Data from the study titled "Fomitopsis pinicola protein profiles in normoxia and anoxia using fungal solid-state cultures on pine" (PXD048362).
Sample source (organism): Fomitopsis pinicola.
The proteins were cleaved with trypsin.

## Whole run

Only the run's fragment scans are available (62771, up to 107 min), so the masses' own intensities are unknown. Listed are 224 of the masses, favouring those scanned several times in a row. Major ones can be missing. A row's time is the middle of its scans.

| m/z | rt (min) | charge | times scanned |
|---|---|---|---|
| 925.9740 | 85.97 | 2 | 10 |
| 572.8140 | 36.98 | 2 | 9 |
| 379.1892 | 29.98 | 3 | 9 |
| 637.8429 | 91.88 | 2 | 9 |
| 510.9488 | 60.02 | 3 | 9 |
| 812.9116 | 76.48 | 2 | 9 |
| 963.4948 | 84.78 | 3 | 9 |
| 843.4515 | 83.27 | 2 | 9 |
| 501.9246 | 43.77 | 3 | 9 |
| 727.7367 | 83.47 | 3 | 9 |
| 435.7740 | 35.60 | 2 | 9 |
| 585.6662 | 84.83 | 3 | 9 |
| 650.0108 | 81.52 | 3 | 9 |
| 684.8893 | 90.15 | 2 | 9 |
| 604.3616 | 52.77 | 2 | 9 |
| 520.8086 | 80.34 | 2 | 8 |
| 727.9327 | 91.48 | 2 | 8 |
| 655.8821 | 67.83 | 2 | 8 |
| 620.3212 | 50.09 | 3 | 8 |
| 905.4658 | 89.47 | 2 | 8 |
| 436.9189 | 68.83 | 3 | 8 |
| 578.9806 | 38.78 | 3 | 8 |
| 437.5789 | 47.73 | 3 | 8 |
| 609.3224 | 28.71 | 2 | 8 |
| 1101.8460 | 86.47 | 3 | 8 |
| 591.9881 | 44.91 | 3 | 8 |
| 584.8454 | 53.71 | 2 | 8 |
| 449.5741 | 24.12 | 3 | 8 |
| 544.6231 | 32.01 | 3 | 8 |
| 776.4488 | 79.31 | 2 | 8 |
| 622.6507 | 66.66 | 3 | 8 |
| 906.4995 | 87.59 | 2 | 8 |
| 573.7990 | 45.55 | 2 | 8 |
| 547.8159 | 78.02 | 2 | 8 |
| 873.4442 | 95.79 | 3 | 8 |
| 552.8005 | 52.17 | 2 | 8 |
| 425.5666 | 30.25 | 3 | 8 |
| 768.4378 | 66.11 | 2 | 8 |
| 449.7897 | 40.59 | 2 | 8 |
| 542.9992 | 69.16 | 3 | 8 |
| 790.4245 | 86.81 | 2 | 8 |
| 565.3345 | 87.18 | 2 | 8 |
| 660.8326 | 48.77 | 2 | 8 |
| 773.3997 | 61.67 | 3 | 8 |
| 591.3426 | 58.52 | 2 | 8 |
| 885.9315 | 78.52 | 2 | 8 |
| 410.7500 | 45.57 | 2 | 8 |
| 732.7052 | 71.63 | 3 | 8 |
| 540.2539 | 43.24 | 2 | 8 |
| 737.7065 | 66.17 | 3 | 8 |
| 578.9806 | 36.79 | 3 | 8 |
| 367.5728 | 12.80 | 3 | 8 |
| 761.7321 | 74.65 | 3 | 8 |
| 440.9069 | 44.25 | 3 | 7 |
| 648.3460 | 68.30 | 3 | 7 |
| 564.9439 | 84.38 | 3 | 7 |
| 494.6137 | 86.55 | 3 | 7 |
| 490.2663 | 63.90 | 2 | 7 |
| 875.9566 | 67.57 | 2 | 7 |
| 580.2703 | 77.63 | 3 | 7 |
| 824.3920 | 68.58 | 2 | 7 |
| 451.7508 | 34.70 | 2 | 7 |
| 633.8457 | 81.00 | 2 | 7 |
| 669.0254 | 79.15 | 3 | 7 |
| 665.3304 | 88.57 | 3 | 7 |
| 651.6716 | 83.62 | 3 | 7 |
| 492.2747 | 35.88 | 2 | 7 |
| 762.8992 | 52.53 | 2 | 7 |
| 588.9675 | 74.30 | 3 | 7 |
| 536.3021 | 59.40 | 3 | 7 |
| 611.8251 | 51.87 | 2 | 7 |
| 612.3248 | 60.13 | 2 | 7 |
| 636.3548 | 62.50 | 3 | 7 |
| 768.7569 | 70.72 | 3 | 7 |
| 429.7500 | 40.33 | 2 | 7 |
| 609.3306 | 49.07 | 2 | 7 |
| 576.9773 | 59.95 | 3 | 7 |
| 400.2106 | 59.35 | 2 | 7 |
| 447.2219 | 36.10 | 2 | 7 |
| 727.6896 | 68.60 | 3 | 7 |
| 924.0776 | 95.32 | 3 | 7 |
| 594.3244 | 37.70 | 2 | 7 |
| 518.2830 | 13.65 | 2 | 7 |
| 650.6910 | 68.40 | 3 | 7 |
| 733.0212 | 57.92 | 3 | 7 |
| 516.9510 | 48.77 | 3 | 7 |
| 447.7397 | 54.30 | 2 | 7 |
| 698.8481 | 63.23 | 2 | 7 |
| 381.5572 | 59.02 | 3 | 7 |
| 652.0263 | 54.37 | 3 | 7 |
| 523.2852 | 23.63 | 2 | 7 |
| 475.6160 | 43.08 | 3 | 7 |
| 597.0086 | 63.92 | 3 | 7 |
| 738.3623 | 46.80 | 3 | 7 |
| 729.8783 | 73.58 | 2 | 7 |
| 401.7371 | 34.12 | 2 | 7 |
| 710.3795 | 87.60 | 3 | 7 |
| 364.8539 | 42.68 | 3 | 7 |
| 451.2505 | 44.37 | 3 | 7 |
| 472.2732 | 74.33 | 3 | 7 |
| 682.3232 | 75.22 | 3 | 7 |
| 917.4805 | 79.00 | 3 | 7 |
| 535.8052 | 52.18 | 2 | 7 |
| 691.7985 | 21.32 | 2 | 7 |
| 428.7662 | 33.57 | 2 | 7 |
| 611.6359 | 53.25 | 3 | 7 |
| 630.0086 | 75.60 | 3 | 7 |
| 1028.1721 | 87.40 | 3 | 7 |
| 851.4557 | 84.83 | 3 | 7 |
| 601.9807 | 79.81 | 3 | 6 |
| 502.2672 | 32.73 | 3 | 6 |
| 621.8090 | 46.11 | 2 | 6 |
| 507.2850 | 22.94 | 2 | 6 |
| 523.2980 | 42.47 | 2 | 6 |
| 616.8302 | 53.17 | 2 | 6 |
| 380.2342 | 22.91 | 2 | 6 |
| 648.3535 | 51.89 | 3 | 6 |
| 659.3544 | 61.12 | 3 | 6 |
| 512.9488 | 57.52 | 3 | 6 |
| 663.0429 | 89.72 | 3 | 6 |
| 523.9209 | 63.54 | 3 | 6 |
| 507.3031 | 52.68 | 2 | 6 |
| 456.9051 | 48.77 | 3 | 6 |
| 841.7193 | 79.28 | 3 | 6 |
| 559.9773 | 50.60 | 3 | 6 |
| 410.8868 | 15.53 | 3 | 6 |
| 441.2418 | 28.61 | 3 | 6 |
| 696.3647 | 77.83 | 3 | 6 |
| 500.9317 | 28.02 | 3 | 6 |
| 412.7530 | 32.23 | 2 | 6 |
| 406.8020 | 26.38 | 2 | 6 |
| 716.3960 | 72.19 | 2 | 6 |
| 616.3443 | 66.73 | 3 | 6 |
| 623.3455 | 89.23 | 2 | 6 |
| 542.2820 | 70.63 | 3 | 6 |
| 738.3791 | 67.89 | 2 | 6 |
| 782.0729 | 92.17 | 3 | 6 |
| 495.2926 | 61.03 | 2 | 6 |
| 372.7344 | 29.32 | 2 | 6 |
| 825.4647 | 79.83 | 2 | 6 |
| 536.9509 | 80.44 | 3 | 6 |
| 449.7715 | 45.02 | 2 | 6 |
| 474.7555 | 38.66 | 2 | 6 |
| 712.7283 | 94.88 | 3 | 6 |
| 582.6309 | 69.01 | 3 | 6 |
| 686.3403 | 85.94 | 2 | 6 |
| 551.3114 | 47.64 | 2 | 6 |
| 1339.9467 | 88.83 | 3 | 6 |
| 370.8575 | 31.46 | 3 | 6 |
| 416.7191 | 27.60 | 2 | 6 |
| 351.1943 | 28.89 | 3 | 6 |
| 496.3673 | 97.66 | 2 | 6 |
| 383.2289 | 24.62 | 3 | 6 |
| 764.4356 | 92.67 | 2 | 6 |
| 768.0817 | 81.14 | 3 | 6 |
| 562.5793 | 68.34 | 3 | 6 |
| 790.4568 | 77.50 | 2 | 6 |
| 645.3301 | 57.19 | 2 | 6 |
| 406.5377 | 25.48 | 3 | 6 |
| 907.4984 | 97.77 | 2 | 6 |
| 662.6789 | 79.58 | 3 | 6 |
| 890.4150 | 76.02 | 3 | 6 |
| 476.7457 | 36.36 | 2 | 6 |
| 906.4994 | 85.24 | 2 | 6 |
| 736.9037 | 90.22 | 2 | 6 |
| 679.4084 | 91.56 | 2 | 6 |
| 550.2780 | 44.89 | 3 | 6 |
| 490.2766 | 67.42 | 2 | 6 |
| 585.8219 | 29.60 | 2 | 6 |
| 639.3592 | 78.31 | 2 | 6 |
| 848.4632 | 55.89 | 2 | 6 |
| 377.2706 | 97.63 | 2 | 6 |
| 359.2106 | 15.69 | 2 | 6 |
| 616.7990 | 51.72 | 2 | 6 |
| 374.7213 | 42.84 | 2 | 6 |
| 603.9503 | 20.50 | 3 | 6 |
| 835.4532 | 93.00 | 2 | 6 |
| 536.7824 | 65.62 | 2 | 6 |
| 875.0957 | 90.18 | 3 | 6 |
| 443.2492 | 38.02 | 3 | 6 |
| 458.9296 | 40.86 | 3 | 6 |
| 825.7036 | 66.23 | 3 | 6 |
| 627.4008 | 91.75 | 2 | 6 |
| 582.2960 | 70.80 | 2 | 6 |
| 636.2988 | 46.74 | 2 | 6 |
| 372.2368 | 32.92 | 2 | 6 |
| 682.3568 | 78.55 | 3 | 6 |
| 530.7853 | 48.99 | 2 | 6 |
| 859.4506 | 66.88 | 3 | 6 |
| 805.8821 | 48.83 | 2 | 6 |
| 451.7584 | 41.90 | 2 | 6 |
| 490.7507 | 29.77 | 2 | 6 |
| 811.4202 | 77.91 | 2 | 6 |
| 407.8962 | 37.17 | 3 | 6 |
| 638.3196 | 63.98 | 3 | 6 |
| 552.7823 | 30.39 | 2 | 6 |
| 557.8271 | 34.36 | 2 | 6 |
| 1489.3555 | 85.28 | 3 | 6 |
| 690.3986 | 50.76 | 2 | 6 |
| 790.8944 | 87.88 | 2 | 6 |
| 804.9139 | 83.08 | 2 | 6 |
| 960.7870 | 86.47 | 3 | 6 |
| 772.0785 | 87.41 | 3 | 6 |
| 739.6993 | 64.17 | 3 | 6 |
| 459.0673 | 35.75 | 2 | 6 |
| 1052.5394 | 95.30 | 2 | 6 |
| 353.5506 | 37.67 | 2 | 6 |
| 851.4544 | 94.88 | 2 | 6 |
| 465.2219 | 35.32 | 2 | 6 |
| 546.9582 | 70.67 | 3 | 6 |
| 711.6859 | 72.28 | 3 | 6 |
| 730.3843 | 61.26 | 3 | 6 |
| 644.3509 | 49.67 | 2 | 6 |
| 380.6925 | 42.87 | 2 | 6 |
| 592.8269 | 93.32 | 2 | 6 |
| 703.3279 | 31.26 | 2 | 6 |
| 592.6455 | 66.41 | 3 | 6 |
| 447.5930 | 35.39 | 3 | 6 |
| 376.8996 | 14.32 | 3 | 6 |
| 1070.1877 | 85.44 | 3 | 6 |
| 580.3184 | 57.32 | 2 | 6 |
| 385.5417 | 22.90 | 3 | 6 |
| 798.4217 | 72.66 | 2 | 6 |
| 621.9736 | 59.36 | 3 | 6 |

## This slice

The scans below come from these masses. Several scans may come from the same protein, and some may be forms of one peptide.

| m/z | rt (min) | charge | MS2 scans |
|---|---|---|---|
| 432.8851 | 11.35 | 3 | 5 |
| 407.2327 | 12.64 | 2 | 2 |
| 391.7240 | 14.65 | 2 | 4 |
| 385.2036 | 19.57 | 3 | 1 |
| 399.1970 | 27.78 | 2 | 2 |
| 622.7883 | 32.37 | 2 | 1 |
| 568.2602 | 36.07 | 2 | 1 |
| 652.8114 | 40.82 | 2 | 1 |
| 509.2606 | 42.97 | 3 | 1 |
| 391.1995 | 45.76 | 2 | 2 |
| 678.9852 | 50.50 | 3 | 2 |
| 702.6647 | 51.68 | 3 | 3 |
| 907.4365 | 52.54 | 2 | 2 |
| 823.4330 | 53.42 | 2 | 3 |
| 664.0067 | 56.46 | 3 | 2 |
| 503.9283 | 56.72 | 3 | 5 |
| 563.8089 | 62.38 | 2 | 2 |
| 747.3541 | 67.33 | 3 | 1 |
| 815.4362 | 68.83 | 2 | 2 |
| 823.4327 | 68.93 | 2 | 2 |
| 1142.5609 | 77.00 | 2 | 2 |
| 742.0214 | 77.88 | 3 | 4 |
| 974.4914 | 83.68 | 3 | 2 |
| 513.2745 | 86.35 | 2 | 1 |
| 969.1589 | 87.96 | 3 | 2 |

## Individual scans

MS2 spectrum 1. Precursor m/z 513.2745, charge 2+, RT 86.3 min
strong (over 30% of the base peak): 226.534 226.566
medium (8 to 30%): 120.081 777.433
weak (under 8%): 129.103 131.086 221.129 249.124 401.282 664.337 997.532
Hits:
* FTINDLFR	good, 90%
Protein: Peroxin-3 (DAEQUDRAFT_770534, A0A165KSB3, Daedalea quercina)
Annotation:
| m/z | ion |
|---|---|
| 120.081 | Imm-F |
| 777.433 | y6 |
| 664.337 | y5 |
| 221.129 | a2 |
| 249.124 | b2 |

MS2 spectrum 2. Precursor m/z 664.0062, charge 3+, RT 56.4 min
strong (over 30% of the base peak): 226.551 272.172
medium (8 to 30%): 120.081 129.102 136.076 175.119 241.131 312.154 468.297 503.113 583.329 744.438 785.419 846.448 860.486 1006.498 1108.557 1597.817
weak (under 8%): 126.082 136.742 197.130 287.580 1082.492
Hits:
* TRPIYLDM(+15.99)QATTPVDPR	good, 90%
Protein: cysteine desulfurase (FOMPIDRAFT_1024412, S8E6L1, Fomitopsis schrenkii)
Annotation:
| m/z | ion |
|---|---|
| 272.172 | y2 |
| 785.419 | y7 |
| 136.076 | Imm-Y |
| 744.438 | b6 |
| 583.329 | y5 |
| 175.119 | y1 |
| 241.131 | b2-NH3 |
| 1006.498 | b8 |
| 312.154 | internal-PVD |
| 468.297 | b4 |
| 197.130 | internal-PV |

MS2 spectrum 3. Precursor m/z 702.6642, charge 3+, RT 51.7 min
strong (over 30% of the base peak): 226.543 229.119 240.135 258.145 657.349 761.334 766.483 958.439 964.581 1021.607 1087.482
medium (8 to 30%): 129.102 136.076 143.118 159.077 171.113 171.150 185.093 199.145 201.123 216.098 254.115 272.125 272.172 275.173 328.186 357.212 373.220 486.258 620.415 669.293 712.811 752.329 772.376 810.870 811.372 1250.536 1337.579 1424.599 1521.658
Hits:
* ASVVEVPSSYEGEDHFTPR	firm, 99%
Protein: cysteine desulfurase (FOMPIDRAFT_1024412, S8E6L1, Fomitopsis schrenkii)
Annotation:
| m/z | ion |
|---|---|
| 761.334 | y13(2+) |
| 240.135 | b3-H2O |
| 958.439 | y8 |
| 229.119 | internal-VE |
| 657.349 | y5 |
| 258.145 | b3 |
| 1087.482 | y9 |
| 1521.658 | y13 |
| 201.123 | internal-VE-CO |
| 1250.536 | y10 |
| 272.172 | y2 |
| 811.372 | y14(2+) M+1 |
| 328.186 | internal-VVE |
| 712.811 | y12(2+) |
| 1424.599 | y12 |
| 752.329 | y13-H2O(2+) |
| 810.870 | y14(2+) |
| 136.076 | Imm-Y |
| 373.220 | y3 |
| 171.150 | internal-VV-CO |
| 669.293 | y11(2+) |
| 199.145 | internal-VV |
| 254.115 | internal-PSS-H2O |
| 1337.579 | y11 |
| 159.077 | b2 |
| 772.376 | y6 |
| 357.212 | b4 |
| 185.093 | internal-PS |
| 486.258 | b5 |
| 272.125 | internal-PSS |

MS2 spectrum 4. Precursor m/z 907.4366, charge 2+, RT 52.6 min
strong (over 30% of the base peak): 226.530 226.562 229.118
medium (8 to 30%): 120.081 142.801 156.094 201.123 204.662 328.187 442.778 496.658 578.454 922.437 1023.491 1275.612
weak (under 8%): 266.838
Hits:
* DIVFTSGATESNNM(+15.99)AIK	good, 90%
Protein: cysteine desulfurase (FOMPIDRAFT_1024412, S8E6L1, Fomitopsis schrenkii)
Annotation:
| m/z | ion |
|---|---|
| 229.118 | b2 |
| 328.187 | b3 |
| 201.123 | a2 |
| 1275.612 | y13-CH4SO |
| 1023.491 | y9 |
| 922.437 | y8 |
| 120.081 | Imm-F |

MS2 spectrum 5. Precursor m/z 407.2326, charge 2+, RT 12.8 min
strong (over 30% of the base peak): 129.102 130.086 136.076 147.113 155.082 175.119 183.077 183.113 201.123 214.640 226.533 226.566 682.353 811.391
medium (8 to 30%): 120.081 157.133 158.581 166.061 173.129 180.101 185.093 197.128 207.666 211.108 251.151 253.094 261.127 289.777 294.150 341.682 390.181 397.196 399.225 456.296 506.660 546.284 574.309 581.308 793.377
Hits: no peptide assigned

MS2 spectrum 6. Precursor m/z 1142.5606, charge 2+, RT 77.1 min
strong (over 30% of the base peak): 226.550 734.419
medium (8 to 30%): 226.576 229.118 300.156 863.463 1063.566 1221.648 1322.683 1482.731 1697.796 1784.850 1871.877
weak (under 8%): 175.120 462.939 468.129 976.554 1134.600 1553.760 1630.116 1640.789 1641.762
Hits:
* DIALSSGSAC(+57.02)TSASLEPSYVLR	firm, 99%
Protein: cysteine desulfurase (FOMPIDRAFT_1024412, S8E6L1, Fomitopsis schrenkii)
Annotation:
| m/z | ion |
|---|---|
| 734.419 | y6 |
| 300.156 | b3 |
| 1482.731 | y13 |
| 229.118 | b2 |
| 1063.566 | y9 |
| 1697.796 | y16 |
| 1322.683 | y12 |
| 1221.648 | y11 |
| 863.463 | y7 |
| 1784.850 | y17 |
| 1871.877 | y18 |
| 1134.600 | y10 |
| 1553.760 | y14 |
| 976.554 | y8 |
| 1640.789 | y15 |
| 175.120 | y1 |

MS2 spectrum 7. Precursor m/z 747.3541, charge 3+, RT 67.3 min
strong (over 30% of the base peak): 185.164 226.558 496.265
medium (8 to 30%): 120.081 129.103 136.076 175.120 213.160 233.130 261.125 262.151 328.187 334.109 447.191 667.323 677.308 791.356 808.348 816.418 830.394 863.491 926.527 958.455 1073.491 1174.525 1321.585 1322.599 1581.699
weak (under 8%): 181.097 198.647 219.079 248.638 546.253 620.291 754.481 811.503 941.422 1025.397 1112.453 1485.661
Hits:
* VLDAM(+15.99)LPYFTDQYGNPHSR	firm, 99%
Protein: cysteine desulfurase (FOMPIDRAFT_1024412, S8E6L1, Fomitopsis schrenkii)
Annotation:
| m/z | ion |
|---|---|
| 185.164 | a2 |
| 496.265 | y4 |
| 667.323 | y6 |
| 791.356 | y13(2+) |
| 1581.699 | y13 |
| 334.109 | internal-DAM(+15.99) |
| 120.081 | Imm-F |
| 1174.525 | y10 |
| 136.076 | Imm-Y |
| 213.160 | b2 |
| 233.130 | internal-PY-CO |
| 261.125 | internal-PY |
| 175.120 | y1 |
| 1322.599 | y11 M+1 |
| 830.394 | y7 |
| 958.455 | y8 |
| 1073.491 | y9 |
| 447.191 | internal-LDAM(+15.99) |
| 262.151 | y2 |
| 328.187 | b3 |
| 1321.585 | y11 |
| 546.253 | b5 |
| 941.422 | y8-NH3 |
| 219.079 | internal-AM(+15.99) |
| 248.638 | y4(2+) |

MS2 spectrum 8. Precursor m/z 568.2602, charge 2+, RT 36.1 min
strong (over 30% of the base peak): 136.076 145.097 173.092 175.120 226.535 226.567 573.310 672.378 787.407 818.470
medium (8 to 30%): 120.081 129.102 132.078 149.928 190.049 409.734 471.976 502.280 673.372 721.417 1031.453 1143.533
Hits: not identified

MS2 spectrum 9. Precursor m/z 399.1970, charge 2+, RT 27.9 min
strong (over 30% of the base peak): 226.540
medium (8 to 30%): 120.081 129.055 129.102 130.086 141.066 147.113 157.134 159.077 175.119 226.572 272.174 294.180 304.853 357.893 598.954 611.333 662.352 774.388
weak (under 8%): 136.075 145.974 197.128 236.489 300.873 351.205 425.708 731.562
Hits:
* ADM(+15.99)LGFK	firm, 98%
Protein: cysteine desulfurase (FOMPIDRAFT_1024412, S8E6L1, Fomitopsis schrenkii)
Annotation:
| m/z | ion |
|---|---|
| 129.102 | y1-H2O |
| 147.113 | y1 |
| 120.081 | Imm-F |
| 662.352 | y6-CH4SO |
| 611.333 | y5 |
| 130.086 | y1-NH3 |
| 159.077 | a2 |
| 294.180 | y2 |
| 351.205 | y3 |

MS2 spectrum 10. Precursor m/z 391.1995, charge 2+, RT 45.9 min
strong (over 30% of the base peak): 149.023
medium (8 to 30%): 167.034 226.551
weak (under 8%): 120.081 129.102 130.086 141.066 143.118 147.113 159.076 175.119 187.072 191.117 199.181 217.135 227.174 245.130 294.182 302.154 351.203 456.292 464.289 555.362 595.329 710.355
Against scan 9, the neutral mass is about 16.00 Da lighter. The peaks in common include that scan's y1, y2 and y3. Moved by the same mass: scan 9's y5 to 595.329.
Hits:
* ADMLGFK	firm, 99%
Protein: cysteine desulfurase (FOMPIDRAFT_1024412, S8E6L1, Fomitopsis schrenkii)
Annotation:
| m/z | ion |
|---|---|
| 120.081 | Imm-F |
| 147.113 | y1 |
| 351.203 | y3 |
| 294.182 | y2 |
| 159.076 | a2 |
| 595.329 | y5 |
| 710.355 | y6 |
| 129.102 | y1-H2O |
| 464.289 | y4 |
| 130.086 | y1-NH3 |
| 187.072 | b2 |

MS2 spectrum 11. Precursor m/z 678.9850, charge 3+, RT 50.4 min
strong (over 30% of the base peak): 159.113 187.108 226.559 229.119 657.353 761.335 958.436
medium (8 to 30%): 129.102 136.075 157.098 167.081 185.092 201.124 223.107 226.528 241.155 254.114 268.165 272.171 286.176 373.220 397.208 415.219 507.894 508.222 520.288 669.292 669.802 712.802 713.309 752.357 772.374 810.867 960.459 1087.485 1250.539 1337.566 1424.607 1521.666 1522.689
Compared with scan 3, the neutral mass is about 71.04 Da lighter. Shared peaks include scan 3's y10, y11, y11(2+), y12, y12(2+), y13, y13(2+) and y14(2+). Moved by the same mass: scan 3's b3 to 187.108 (b2 here), b4 to 286.176 (b3 here), b5 to 415.219 (b4 here).
Hits:
* SVVEVPSSYEGEDHFTPR	firm, 99%
Protein: cysteine desulfurase (FOMPIDRAFT_1024412, S8E6L1, Fomitopsis schrenkii)
Annotation:
| m/z | ion |
|---|---|
| 159.113 | a2 |
| 187.108 | b2 |
| 761.335 | y13(2+) |
| 229.119 | internal-VE |
| 958.436 | y8 |
| 657.353 | y5 |
| 415.219 | b4 |
| 286.176 | b3 |
| 1250.539 | y10 |
| 201.124 | internal-VE-CO |
| 713.309 | y12(2+) M+1 |
| 1087.485 | y9 |
| 185.092 | internal-PS |
| 272.171 | y2 |
| 1424.607 | y12 |
| 1521.666 | y13 |
| 373.220 | y3 |
| 772.374 | y6 |
| 520.288 | y4 |
| 1337.566 | y11 |
| 712.802 | y12(2+) |
| 669.292 | y11(2+) |
| 157.098 | internal-PS-CO |
| 167.081 | internal-PS-H2O |
| 136.075 | Imm-Y |
| 397.208 | b4-H2O |
| 810.867 | y14(2+) |
| 268.165 | b3-H2O |

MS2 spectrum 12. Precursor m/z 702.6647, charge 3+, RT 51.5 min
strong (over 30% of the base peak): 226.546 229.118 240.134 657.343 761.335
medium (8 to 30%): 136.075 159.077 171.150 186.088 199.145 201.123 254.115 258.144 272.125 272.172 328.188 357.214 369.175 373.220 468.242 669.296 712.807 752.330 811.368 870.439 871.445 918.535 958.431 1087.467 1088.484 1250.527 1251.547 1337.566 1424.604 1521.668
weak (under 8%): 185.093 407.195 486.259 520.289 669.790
The same precursor as scan 3 and at about the same time. Shared peaks include scan 3's y9, y10, y11, y11(2+), y12, y12(2+), y13 and y13(2+).
Hits:
* ASVVEVPSSYEGEDHFTPR	firm, 99%
Protein: cysteine desulfurase (FOMPIDRAFT_1024412, S8E6L1, Fomitopsis schrenkii)
Annotation:
| m/z | ion |
|---|---|
| 761.335 | y13(2+) |
| 240.134 | b3-H2O |
| 229.118 | internal-VE |
| 657.343 | y5 |
| 958.431 | y8 |
| 258.144 | b3 |
| 1087.467 | y9 |
| 136.075 | Imm-Y |
| 752.330 | y13-H2O(2+) |
| 171.150 | internal-VV-CO |
| 1521.668 | y13 |
| 272.172 | y2 |
| 1250.527 | y10 |
| 1424.604 | y12 |
| 328.188 | internal-VVE |
| 201.123 | internal-VE-CO |
| 373.220 | y3 |
| 254.115 | internal-PSS-H2O |
| 357.214 | b4 |
| 712.807 | y12(2+) |
| 199.145 | internal-VV |
| 1337.566 | y11 |
| 669.296 | y11(2+) |
| 159.077 | b2 |
| 272.125 | internal-PSS |
| 468.242 | b5-H2O |
| 520.289 | y4 |
| 185.093 | internal-PS |
| 486.259 | b5 |

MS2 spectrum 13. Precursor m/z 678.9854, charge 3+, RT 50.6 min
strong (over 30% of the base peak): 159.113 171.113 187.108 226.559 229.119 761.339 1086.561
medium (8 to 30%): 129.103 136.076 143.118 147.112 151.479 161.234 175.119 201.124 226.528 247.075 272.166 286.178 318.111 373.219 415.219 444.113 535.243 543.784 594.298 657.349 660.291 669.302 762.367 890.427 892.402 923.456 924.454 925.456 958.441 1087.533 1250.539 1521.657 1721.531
Same precursor as scan 11 and at about the same time. Recurring here: scan 11's b4, y3, y5, y8, y10, y11(2+), y13 and y13(2+).
Hits:
* SVVEVPSSYEGEDHFTPR	firm, 99%
Protein: cysteine desulfurase (FOMPIDRAFT_1024412, S8E6L1, Fomitopsis schrenkii)
Annotation:
| m/z | ion |
|---|---|
| 159.113 | a2 |
| 187.108 | b2 |
| 761.339 | y13(2+) |
| 958.441 | y8 |
| 415.219 | b4 |
| 657.349 | y5 |
| 1250.539 | y10 |
| 286.178 | b3 |
| 136.076 | Imm-Y |
| 1521.657 | y13 |
| 373.219 | y3 |
| 175.119 | y1 |
| 669.302 | y11(2+) |
| 535.243 | y9-H2O(2+) |
| 660.291 | y11-H2O(2+) |

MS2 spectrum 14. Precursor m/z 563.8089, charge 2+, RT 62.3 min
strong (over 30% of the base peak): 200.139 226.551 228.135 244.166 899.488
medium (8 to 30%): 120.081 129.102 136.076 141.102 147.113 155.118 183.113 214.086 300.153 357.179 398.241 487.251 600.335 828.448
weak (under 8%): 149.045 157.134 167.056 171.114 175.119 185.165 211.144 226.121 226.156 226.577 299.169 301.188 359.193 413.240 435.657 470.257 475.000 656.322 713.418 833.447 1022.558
Hits:
* NIADLIGADPK	firm, 99%
Protein: cysteine desulfurase (FOMPIDRAFT_1024412, S8E6L1, Fomitopsis schrenkii)
Annotation:
| m/z | ion |
|---|---|
| 200.139 | a2 |
| 244.166 | y2 |
| 899.488 | y9 |
| 228.135 | b2 |
| 129.102 | y1-H2O |
| 300.153 | internal-IAD |
| 487.251 | y5 |
| 600.335 | y6 |
| 828.448 | y8 |
| 357.179 | internal-IGAD |
| 147.113 | y1 |
| 359.193 | y3 |
| 226.156 | y2-H2O |
| 713.418 | y7 |
| 413.240 | internal-IADL |
| 299.169 | b3 |
| 171.114 | internal-IG |

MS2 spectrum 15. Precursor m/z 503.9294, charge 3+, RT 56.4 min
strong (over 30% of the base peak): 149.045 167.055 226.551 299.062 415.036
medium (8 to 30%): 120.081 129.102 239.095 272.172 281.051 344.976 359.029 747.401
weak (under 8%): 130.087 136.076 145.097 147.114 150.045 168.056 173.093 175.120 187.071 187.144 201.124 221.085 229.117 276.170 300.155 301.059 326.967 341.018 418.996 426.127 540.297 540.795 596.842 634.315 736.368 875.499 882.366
Hits:
* ADMLGFKLETQTR	good, 90%
Protein: cysteine desulfurase (FOMPIDRAFT_1024412, S8E6L1, Fomitopsis schrenkii)
Annotation:
| m/z | ion |
|---|---|
| 120.081 | Imm-F |
| 747.401 | y6 |
| 634.315 | y5 |
| 175.120 | y1 |
| 540.795 | y9(2+) M+1 |
| 540.297 | y9(2+) |
| 596.842 | y10(2+) |
| 875.499 | y7 |
| 187.071 | b2 |
| 276.170 | y2 |

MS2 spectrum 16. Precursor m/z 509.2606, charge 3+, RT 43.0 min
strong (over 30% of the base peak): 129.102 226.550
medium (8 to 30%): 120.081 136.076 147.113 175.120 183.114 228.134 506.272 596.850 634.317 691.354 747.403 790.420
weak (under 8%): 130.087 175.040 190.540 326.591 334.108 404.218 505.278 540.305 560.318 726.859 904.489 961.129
Relative to scan 15, the neutral mass is about 15.99 Da heavier. Shared peaks include scan 15's y1, y5, y6 and y9(2+).
Hits:
* ADM(+15.99)LGFKLETQTR	firm, 99%
Protein: cysteine desulfurase (FOMPIDRAFT_1024412, S8E6L1, Fomitopsis schrenkii)
Annotation:
| m/z | ion |
|---|---|
| 747.403 | y6 |
| 120.081 | Imm-F |
| 175.120 | y1 |
| 634.317 | y5 |
| 505.278 | y4 |
| 334.108 | b3 |
| 540.305 | y9(2+) |

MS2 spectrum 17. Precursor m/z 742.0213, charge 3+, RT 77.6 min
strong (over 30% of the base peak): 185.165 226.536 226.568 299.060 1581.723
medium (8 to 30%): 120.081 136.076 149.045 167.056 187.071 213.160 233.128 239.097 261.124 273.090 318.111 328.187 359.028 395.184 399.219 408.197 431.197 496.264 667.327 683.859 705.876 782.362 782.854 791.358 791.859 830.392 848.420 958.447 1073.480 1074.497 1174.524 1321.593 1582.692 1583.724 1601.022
Relative to scan 7, the neutral mass is about 16.00 Da lighter. Recurring here: scan 7's y6, y7, y8, y9, y10, y11, y13 and y13(2+).
Hits:
* VLDAMLPYFTDQYGNPHSR	firm, 99%
Protein: cysteine desulfurase (FOMPIDRAFT_1024412, S8E6L1, Fomitopsis schrenkii)
Annotation:
| m/z | ion |
|---|---|
| 185.165 | a2 |
| 1581.723 | y13 |
| 496.264 | y4 |
| 233.128 | internal-PY-CO |
| 213.160 | b2 |
| 791.859 | y13(2+) M+1 |
| 1174.524 | y10 |
| 136.076 | Imm-Y |
| 261.124 | internal-PY |
| 1321.593 | y11 |
| 667.327 | y6 |
| 791.358 | y13(2+) |
| 318.111 | internal-DAM |
| 328.187 | b3 |
| 830.392 | y7 |
| 958.447 | y8 |
| 1073.480 | y9 |
| 120.081 | Imm-F |
| 187.071 | internal-DA |
| 431.197 | internal-LDAM |

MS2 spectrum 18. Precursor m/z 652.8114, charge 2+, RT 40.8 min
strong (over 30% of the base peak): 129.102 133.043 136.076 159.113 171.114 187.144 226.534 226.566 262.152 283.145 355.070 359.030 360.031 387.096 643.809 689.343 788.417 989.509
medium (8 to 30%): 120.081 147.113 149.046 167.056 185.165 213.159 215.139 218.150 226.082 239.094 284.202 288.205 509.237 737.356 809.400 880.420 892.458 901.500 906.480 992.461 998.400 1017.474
Hits:
* QDC(+57.02)IVDVDAAAK	good, 90%
Protein: phosphoserine transaminase (FOMPIDRAFT_1126374, S8E013, Fomitopsis schrenkii)
Annotation:
| m/z | ion |
|---|---|
| 788.417 | y8 |
| 387.096 | b3-NH3 |
| 689.343 | y7 |
| 133.043 | Imm-C(cam) |
| 129.102 | y1-H2O |
| 643.809 | precursor-H2O(2+) |
| 147.113 | y1 |
| 901.500 | y9 |
| 218.150 | y2 |
| 226.082 | b2-H2O |

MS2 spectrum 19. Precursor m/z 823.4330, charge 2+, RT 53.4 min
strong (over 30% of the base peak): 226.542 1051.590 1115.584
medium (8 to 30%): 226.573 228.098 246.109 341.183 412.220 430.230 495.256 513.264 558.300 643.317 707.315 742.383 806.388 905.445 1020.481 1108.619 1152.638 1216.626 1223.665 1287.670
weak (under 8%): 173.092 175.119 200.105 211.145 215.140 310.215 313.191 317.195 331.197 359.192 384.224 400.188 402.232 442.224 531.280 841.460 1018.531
Hits:
* SGTLATPLVVGM(+15.99)GEAAR	firm, 99%
Protein: cysteine desulfurase (FOMPIDRAFT_1024412, S8E6L1, Fomitopsis schrenkii)
Annotation:
| m/z | ion |
|---|---|
| 1051.590 | y11-CH4SO |
| 1115.584 | y11 |
| 246.109 | b3 |
| 1152.638 | y12-CH4SO |
| 513.264 | b6-H2O |
| 707.315 | y7 |
| 1216.626 | y12 |
| 412.220 | b5-H2O |
| 806.388 | y8 |
| 1287.670 | y13 |
| 905.445 | y9 |
| 228.098 | b3-H2O |
| 643.317 | y7-CH4SO |
| 558.300 | y11(2+) |
| 742.383 | y8-CH4SO |
| 341.183 | b4-H2O |
| 430.230 | b5 |
| 359.192 | b4 |
| 531.280 | b6 |
| 1018.531 | y10 |
| 211.145 | internal-PL |
| 331.197 | a4 |
| 173.092 | internal-AT |
| 317.195 | y3 |
| 402.232 | a5 |
| 175.119 | y1 |
| 310.215 | internal-PLV |
| 215.140 | internal-TL |

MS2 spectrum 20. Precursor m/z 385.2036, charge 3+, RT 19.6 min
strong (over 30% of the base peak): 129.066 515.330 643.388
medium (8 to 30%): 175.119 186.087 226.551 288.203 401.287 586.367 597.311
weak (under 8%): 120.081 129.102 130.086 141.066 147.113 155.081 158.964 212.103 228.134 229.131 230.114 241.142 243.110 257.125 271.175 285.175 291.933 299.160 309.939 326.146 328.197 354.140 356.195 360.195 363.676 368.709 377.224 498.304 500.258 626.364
Hits:
* TQLDVPSTHR	good, 90%
Protein: phosphoserine transaminase (FOMPIDRAFT_1126374, S8E013, Fomitopsis schrenkii)
Annotation:
| m/z | ion |
|---|---|
| 175.119 | y1 |
| 597.311 | y5 |
| 299.160 | y5(2+) |
| 230.114 | b2 |
| 212.103 | b2-H2O |
| 500.258 | y4 |

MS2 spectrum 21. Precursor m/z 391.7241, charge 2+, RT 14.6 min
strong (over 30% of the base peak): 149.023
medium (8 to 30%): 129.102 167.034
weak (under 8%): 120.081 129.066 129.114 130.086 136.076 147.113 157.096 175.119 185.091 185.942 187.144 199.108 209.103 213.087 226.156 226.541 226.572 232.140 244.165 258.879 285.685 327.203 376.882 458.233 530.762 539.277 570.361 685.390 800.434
Hits: no confident match

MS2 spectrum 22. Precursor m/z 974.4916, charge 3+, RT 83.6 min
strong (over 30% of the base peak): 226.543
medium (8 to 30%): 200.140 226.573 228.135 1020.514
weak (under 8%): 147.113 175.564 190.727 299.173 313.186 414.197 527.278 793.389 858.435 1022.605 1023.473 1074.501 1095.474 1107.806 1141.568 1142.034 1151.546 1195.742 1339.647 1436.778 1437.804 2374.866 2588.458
Against scan 14, this peptide measures about 1794.85 Da heavier. Recurring here: scan 14's b2, b3 and y1.
Hits:
* NIADLIGADPKDIVFTSGATESNNM(+15.99)AIK	good, 90%
Protein: cysteine desulfurase (FOMPIDRAFT_1024412, S8E6L1, Fomitopsis schrenkii)
Annotation:
| m/z | ion |
|---|---|
| 200.140 | a2 |
| 228.135 | b2 |
| 793.389 | y7 |
| 414.197 | b4 |
| 1151.546 | y11 |
| 1023.473 | y9 |
| 527.278 | b5 |
| 1141.568 | y22(2+) |
| 299.173 | b3 |
| 147.113 | y1 |
| 858.435 | y8-CH4SO |

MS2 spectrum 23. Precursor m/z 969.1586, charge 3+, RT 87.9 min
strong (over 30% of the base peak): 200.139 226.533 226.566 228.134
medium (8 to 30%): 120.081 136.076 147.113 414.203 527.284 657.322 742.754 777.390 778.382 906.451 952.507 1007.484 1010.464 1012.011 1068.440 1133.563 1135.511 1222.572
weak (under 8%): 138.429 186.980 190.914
Relative to scan 22, this peptide measures about 16.00 Da lighter. Shared peaks include scan 22's b2, b4, b5 and y1. Moved by the same mass, divided by the ion's charge: scan 22's y7 to 777.390, y9 to 1007.484, y22(2+) to 1133.563.
Hits:
* NIADLIGADPKDIVFTSGATESNNMAIK	good, 90%
Protein: cysteine desulfurase (FOMPIDRAFT_1024412, S8E6L1, Fomitopsis schrenkii)
Annotation:
| m/z | ion |
|---|---|
| 228.134 | b2 |
| 200.139 | a2 |
| 1007.484 | y9 |
| 777.390 | y7 |
| 414.203 | b4 |
| 1133.563 | y22(2+) |
| 1222.572 | y12 |
| 906.451 | y8 |
| 527.284 | b5 |
| 1012.011 | y19(2+) |
| 120.081 | Imm-F |
| 147.113 | y1 |

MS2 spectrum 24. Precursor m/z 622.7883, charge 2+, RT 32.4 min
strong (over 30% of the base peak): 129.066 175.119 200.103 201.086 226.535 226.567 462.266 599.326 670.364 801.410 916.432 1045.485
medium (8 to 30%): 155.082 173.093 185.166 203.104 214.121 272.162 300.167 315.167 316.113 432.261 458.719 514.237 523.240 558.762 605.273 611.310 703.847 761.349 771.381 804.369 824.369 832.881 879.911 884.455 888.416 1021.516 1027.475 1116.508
Hits:
* GAAEDMAHSSLR	firm, 99%
Protein: cysteine desulfurase (FOMPIDRAFT_1024412, S8E6L1, Fomitopsis schrenkii)
Annotation:
| m/z | ion |
|---|---|
| 670.364 | y6 |
| 916.432 | y8 |
| 599.326 | y5 |
| 129.066 | b2 |
| 200.103 | b3 |
| 801.410 | y7 |
| 462.266 | y4 |
| 201.086 | internal-AE |
| 175.119 | y1 |
| 1045.485 | y9 |
| 316.113 | internal-AED |
| 1116.508 | y10 |
| 558.762 | y10(2+) |
| 458.719 | y8(2+) |
| 514.237 | y9-H2O(2+) |
| 173.093 | internal-AE-CO |
| 523.240 | y9(2+) |

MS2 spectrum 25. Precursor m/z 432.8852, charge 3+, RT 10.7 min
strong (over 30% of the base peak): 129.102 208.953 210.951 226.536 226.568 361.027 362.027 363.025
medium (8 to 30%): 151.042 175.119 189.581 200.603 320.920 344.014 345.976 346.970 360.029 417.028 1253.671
Hits: no reliable match

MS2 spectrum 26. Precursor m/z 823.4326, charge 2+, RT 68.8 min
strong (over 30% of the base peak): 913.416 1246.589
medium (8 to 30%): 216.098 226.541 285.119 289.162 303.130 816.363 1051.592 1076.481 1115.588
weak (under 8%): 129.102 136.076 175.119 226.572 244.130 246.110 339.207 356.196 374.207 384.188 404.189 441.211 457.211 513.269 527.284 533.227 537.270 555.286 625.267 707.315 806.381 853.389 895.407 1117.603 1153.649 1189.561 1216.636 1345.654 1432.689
Same precursor as scan 19, but 15 min later. Shared peaks include that scan's b3, y1, y7, y8, y11 and y12.
Hits:
* SGTLATPLVVGM(+15.99)GEAAR	good, 90%
Protein: cysteine desulfurase (FOMPIDRAFT_1024412, S8E6L1, Fomitopsis schrenkii)
Annotation:
| m/z | ion |
|---|---|
| 1051.592 | y11-CH4SO |
| 1115.588 | y11 |
| 806.381 | y8 |
| 1216.636 | y12 |
| 246.110 | b3 |
| 707.315 | y7 |
| 175.119 | y1 |
| 513.269 | b6-H2O |
Another precursor seems to contribute: TNSVGLYPPWEDGGR (2+, m/z 824.39): b2 216.098, y3 289.162, b3 303.130, y4 404.189, y5 533.227, y7 816.363, y8 913.416, y9 1076.481, y10 1189.561, y11 1246.589, y12 1345.654, y13 1432.689

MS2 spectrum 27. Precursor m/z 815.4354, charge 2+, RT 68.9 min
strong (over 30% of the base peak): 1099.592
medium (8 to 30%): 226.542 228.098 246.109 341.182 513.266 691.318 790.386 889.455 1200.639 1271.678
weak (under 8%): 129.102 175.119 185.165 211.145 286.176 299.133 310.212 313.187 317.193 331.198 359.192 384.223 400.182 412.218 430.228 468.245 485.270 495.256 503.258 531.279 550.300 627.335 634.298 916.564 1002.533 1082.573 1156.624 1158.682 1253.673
Against scan 26, this peptide measures about 15.99 Da lighter. Shared peaks include scan 26's b3 and y1. Moved by the same mass: that scan's y7 to 691.318, y8 to 790.386, y11 to 1099.592, y12 to 1200.639.
Hits:
* SGTLATPLVVGMGEAAR	firm, 99%
Protein: cysteine desulfurase (FOMPIDRAFT_1024412, S8E6L1, Fomitopsis schrenkii)
Annotation:
| m/z | ion |
|---|---|
| 1099.592 | y11 |
| 1200.639 | y12 |
| 1271.678 | y13 |
| 691.318 | y7 |
| 246.109 | b3 |
| 790.386 | y8 |
| 513.266 | b6-H2O |
| 228.098 | b3-H2O |
| 889.455 | y9 |
| 341.182 | b4-H2O |
| 412.218 | b5-H2O |
| 430.228 | b5 |
| 1002.533 | y10 |
| 1253.673 | y13-H2O |
| 211.145 | internal-PL |
| 503.258 | y5 |
| 550.300 | y11(2+) |
| 317.193 | y3 |
| 359.192 | b4 |
| 310.212 | internal-PLV |
| 175.119 | y1 |
| 531.279 | b6 |
| 331.198 | a4 |
| 634.298 | y6 |
| 627.335 | y13-H2O(2+) |
| 1082.573 | y11-NH3 |
| 286.176 | internal-TLA |

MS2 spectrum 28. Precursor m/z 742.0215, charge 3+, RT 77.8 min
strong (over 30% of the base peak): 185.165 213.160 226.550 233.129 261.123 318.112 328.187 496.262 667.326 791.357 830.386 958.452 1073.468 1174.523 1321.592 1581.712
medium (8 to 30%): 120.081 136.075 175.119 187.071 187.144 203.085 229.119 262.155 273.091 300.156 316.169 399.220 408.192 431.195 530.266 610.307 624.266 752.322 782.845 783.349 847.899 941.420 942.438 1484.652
Same precursor as scan 17 and at about the same time. Recurring here: scan 17's y6, y7, y8, y9, y10, y11, y13 and y13(2+).
Hits:
* VLDAMLPYFTDQYGNPHSR	firm, 99%
Protein: cysteine desulfurase (FOMPIDRAFT_1024412, S8E6L1, Fomitopsis schrenkii)
Annotation:
| m/z | ion |
|---|---|
| 185.165 | a2 |
| 1581.712 | y13 |
| 318.112 | internal-DAM |
| 1174.523 | y10 |
| 791.357 | y13(2+) |
| 496.262 | y4 |
| 667.326 | y6 |
| 233.129 | internal-PY-CO |
| 261.123 | internal-PY |
| 1321.592 | y11 |
| 213.160 | b2 |
| 830.386 | y7 |
| 1073.468 | y9 |
| 958.452 | y8 |
| 328.187 | b3 |
| 431.195 | internal-LDAM |
| 300.156 | internal-LDA |
| 187.071 | internal-DA |
| 136.075 | Imm-Y |
| 1484.652 | y12 |
| 399.220 | b4 |
| 408.192 | internal-PYF |
| 262.155 | y2 |
| 120.081 | Imm-F |
| 530.266 | b5 |
| 624.266 | internal-PYFTD |
| 203.085 | internal-AM |
| 610.307 | y5 |
| 847.899 | y14(2+) |
| 175.119 | y1 |
| 783.349 | y13-NH3(2+) M+1 |
| 941.420 | y8-NH3 |
| 229.119 | internal-LD |
| 782.845 | y13-NH3(2+) |
| 316.169 | internal-AML |
| 752.322 | internal-PYFTDQ |

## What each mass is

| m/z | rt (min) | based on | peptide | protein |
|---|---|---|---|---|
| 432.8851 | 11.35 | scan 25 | no label | - |
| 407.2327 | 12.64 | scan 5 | no label | - |
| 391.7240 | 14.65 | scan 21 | no label | - |
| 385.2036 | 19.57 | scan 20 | TQLDVPSTHR | phosphoserine transaminase (S8E013) |
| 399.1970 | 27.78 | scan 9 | ADM(+15.99)LGFK | cysteine desulfurase (S8E6L1) |
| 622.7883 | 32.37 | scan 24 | GAAEDMAHSSLR | cysteine desulfurase (S8E6L1) |
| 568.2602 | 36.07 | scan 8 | no label | - |
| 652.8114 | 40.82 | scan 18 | QDC(+57.02)IVDVDAAAK | phosphoserine transaminase (S8E013) |
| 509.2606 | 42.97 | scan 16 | ADM(+15.99)LGFKLETQTR | cysteine desulfurase (S8E6L1) |
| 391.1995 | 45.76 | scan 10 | ADMLGFK | cysteine desulfurase (S8E6L1) |
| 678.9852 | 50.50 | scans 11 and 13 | SVVEVPSSYEGEDHFTPR | cysteine desulfurase (S8E6L1) |
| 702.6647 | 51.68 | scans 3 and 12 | ASVVEVPSSYEGEDHFTPR | cysteine desulfurase (S8E6L1) |
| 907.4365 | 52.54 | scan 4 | DIVFTSGATESNNM(+15.99)AIK | cysteine desulfurase (S8E6L1) |
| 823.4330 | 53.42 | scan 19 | SGTLATPLVVGM(+15.99)GEAAR | cysteine desulfurase (S8E6L1) |
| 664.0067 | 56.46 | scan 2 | TRPIYLDM(+15.99)QATTPVDPR | cysteine desulfurase (S8E6L1) |
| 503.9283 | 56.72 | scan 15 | ADMLGFKLETQTR | cysteine desulfurase (S8E6L1) |
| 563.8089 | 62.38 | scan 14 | NIADLIGADPK | cysteine desulfurase (S8E6L1) |
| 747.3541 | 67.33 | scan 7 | VLDAM(+15.99)LPYFTDQYGNPHSR | cysteine desulfurase (S8E6L1) |
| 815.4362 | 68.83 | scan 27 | SGTLATPLVVGMGEAAR | cysteine desulfurase (S8E6L1) |
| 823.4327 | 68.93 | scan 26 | SGTLATPLVVGM(+15.99)GEAAR | cysteine desulfurase (S8E6L1) |
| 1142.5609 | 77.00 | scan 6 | DIALSSGSAC(+57.02)TSASLEPSYVLR | cysteine desulfurase (S8E6L1) |
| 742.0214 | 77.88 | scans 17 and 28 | VLDAMLPYFTDQYGNPHSR | cysteine desulfurase (S8E6L1) |
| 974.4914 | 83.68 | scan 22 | NIADLIGADPKDIVFTSGATESNNM(+15.99)AIK | cysteine desulfurase (S8E6L1) |
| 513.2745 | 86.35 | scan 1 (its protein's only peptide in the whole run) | FTINDLFR | Peroxin-3 (A0A165KSB3) (rests on one peptide) |
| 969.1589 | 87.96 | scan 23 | NIADLIGADPKDIVFTSGATESNNMAIK | cysteine desulfurase (S8E6L1) |

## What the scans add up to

- Scans 2, 3, 4, 6, 7, 9, 10, 11, 12, 13, 14, 15, 16, 17, 19, 22, 23, 24, 26, 27 and 28: 12 peptides of cysteine desulfurase (FOMPIDRAFT_1024412, S8E6L1, Fomitopsis schrenkii). These scans cover residues 43-74, 82-117, 135-162, 320-336, 398-419 and 422-433 of its 483 residues.
- Scans 18 and 20: 2 peptides of phosphoserine transaminase (FOMPIDRAFT_1126374, S8E013, Fomitopsis schrenkii). These scans cover residues 63-72 and 246-257 of its 407 residues.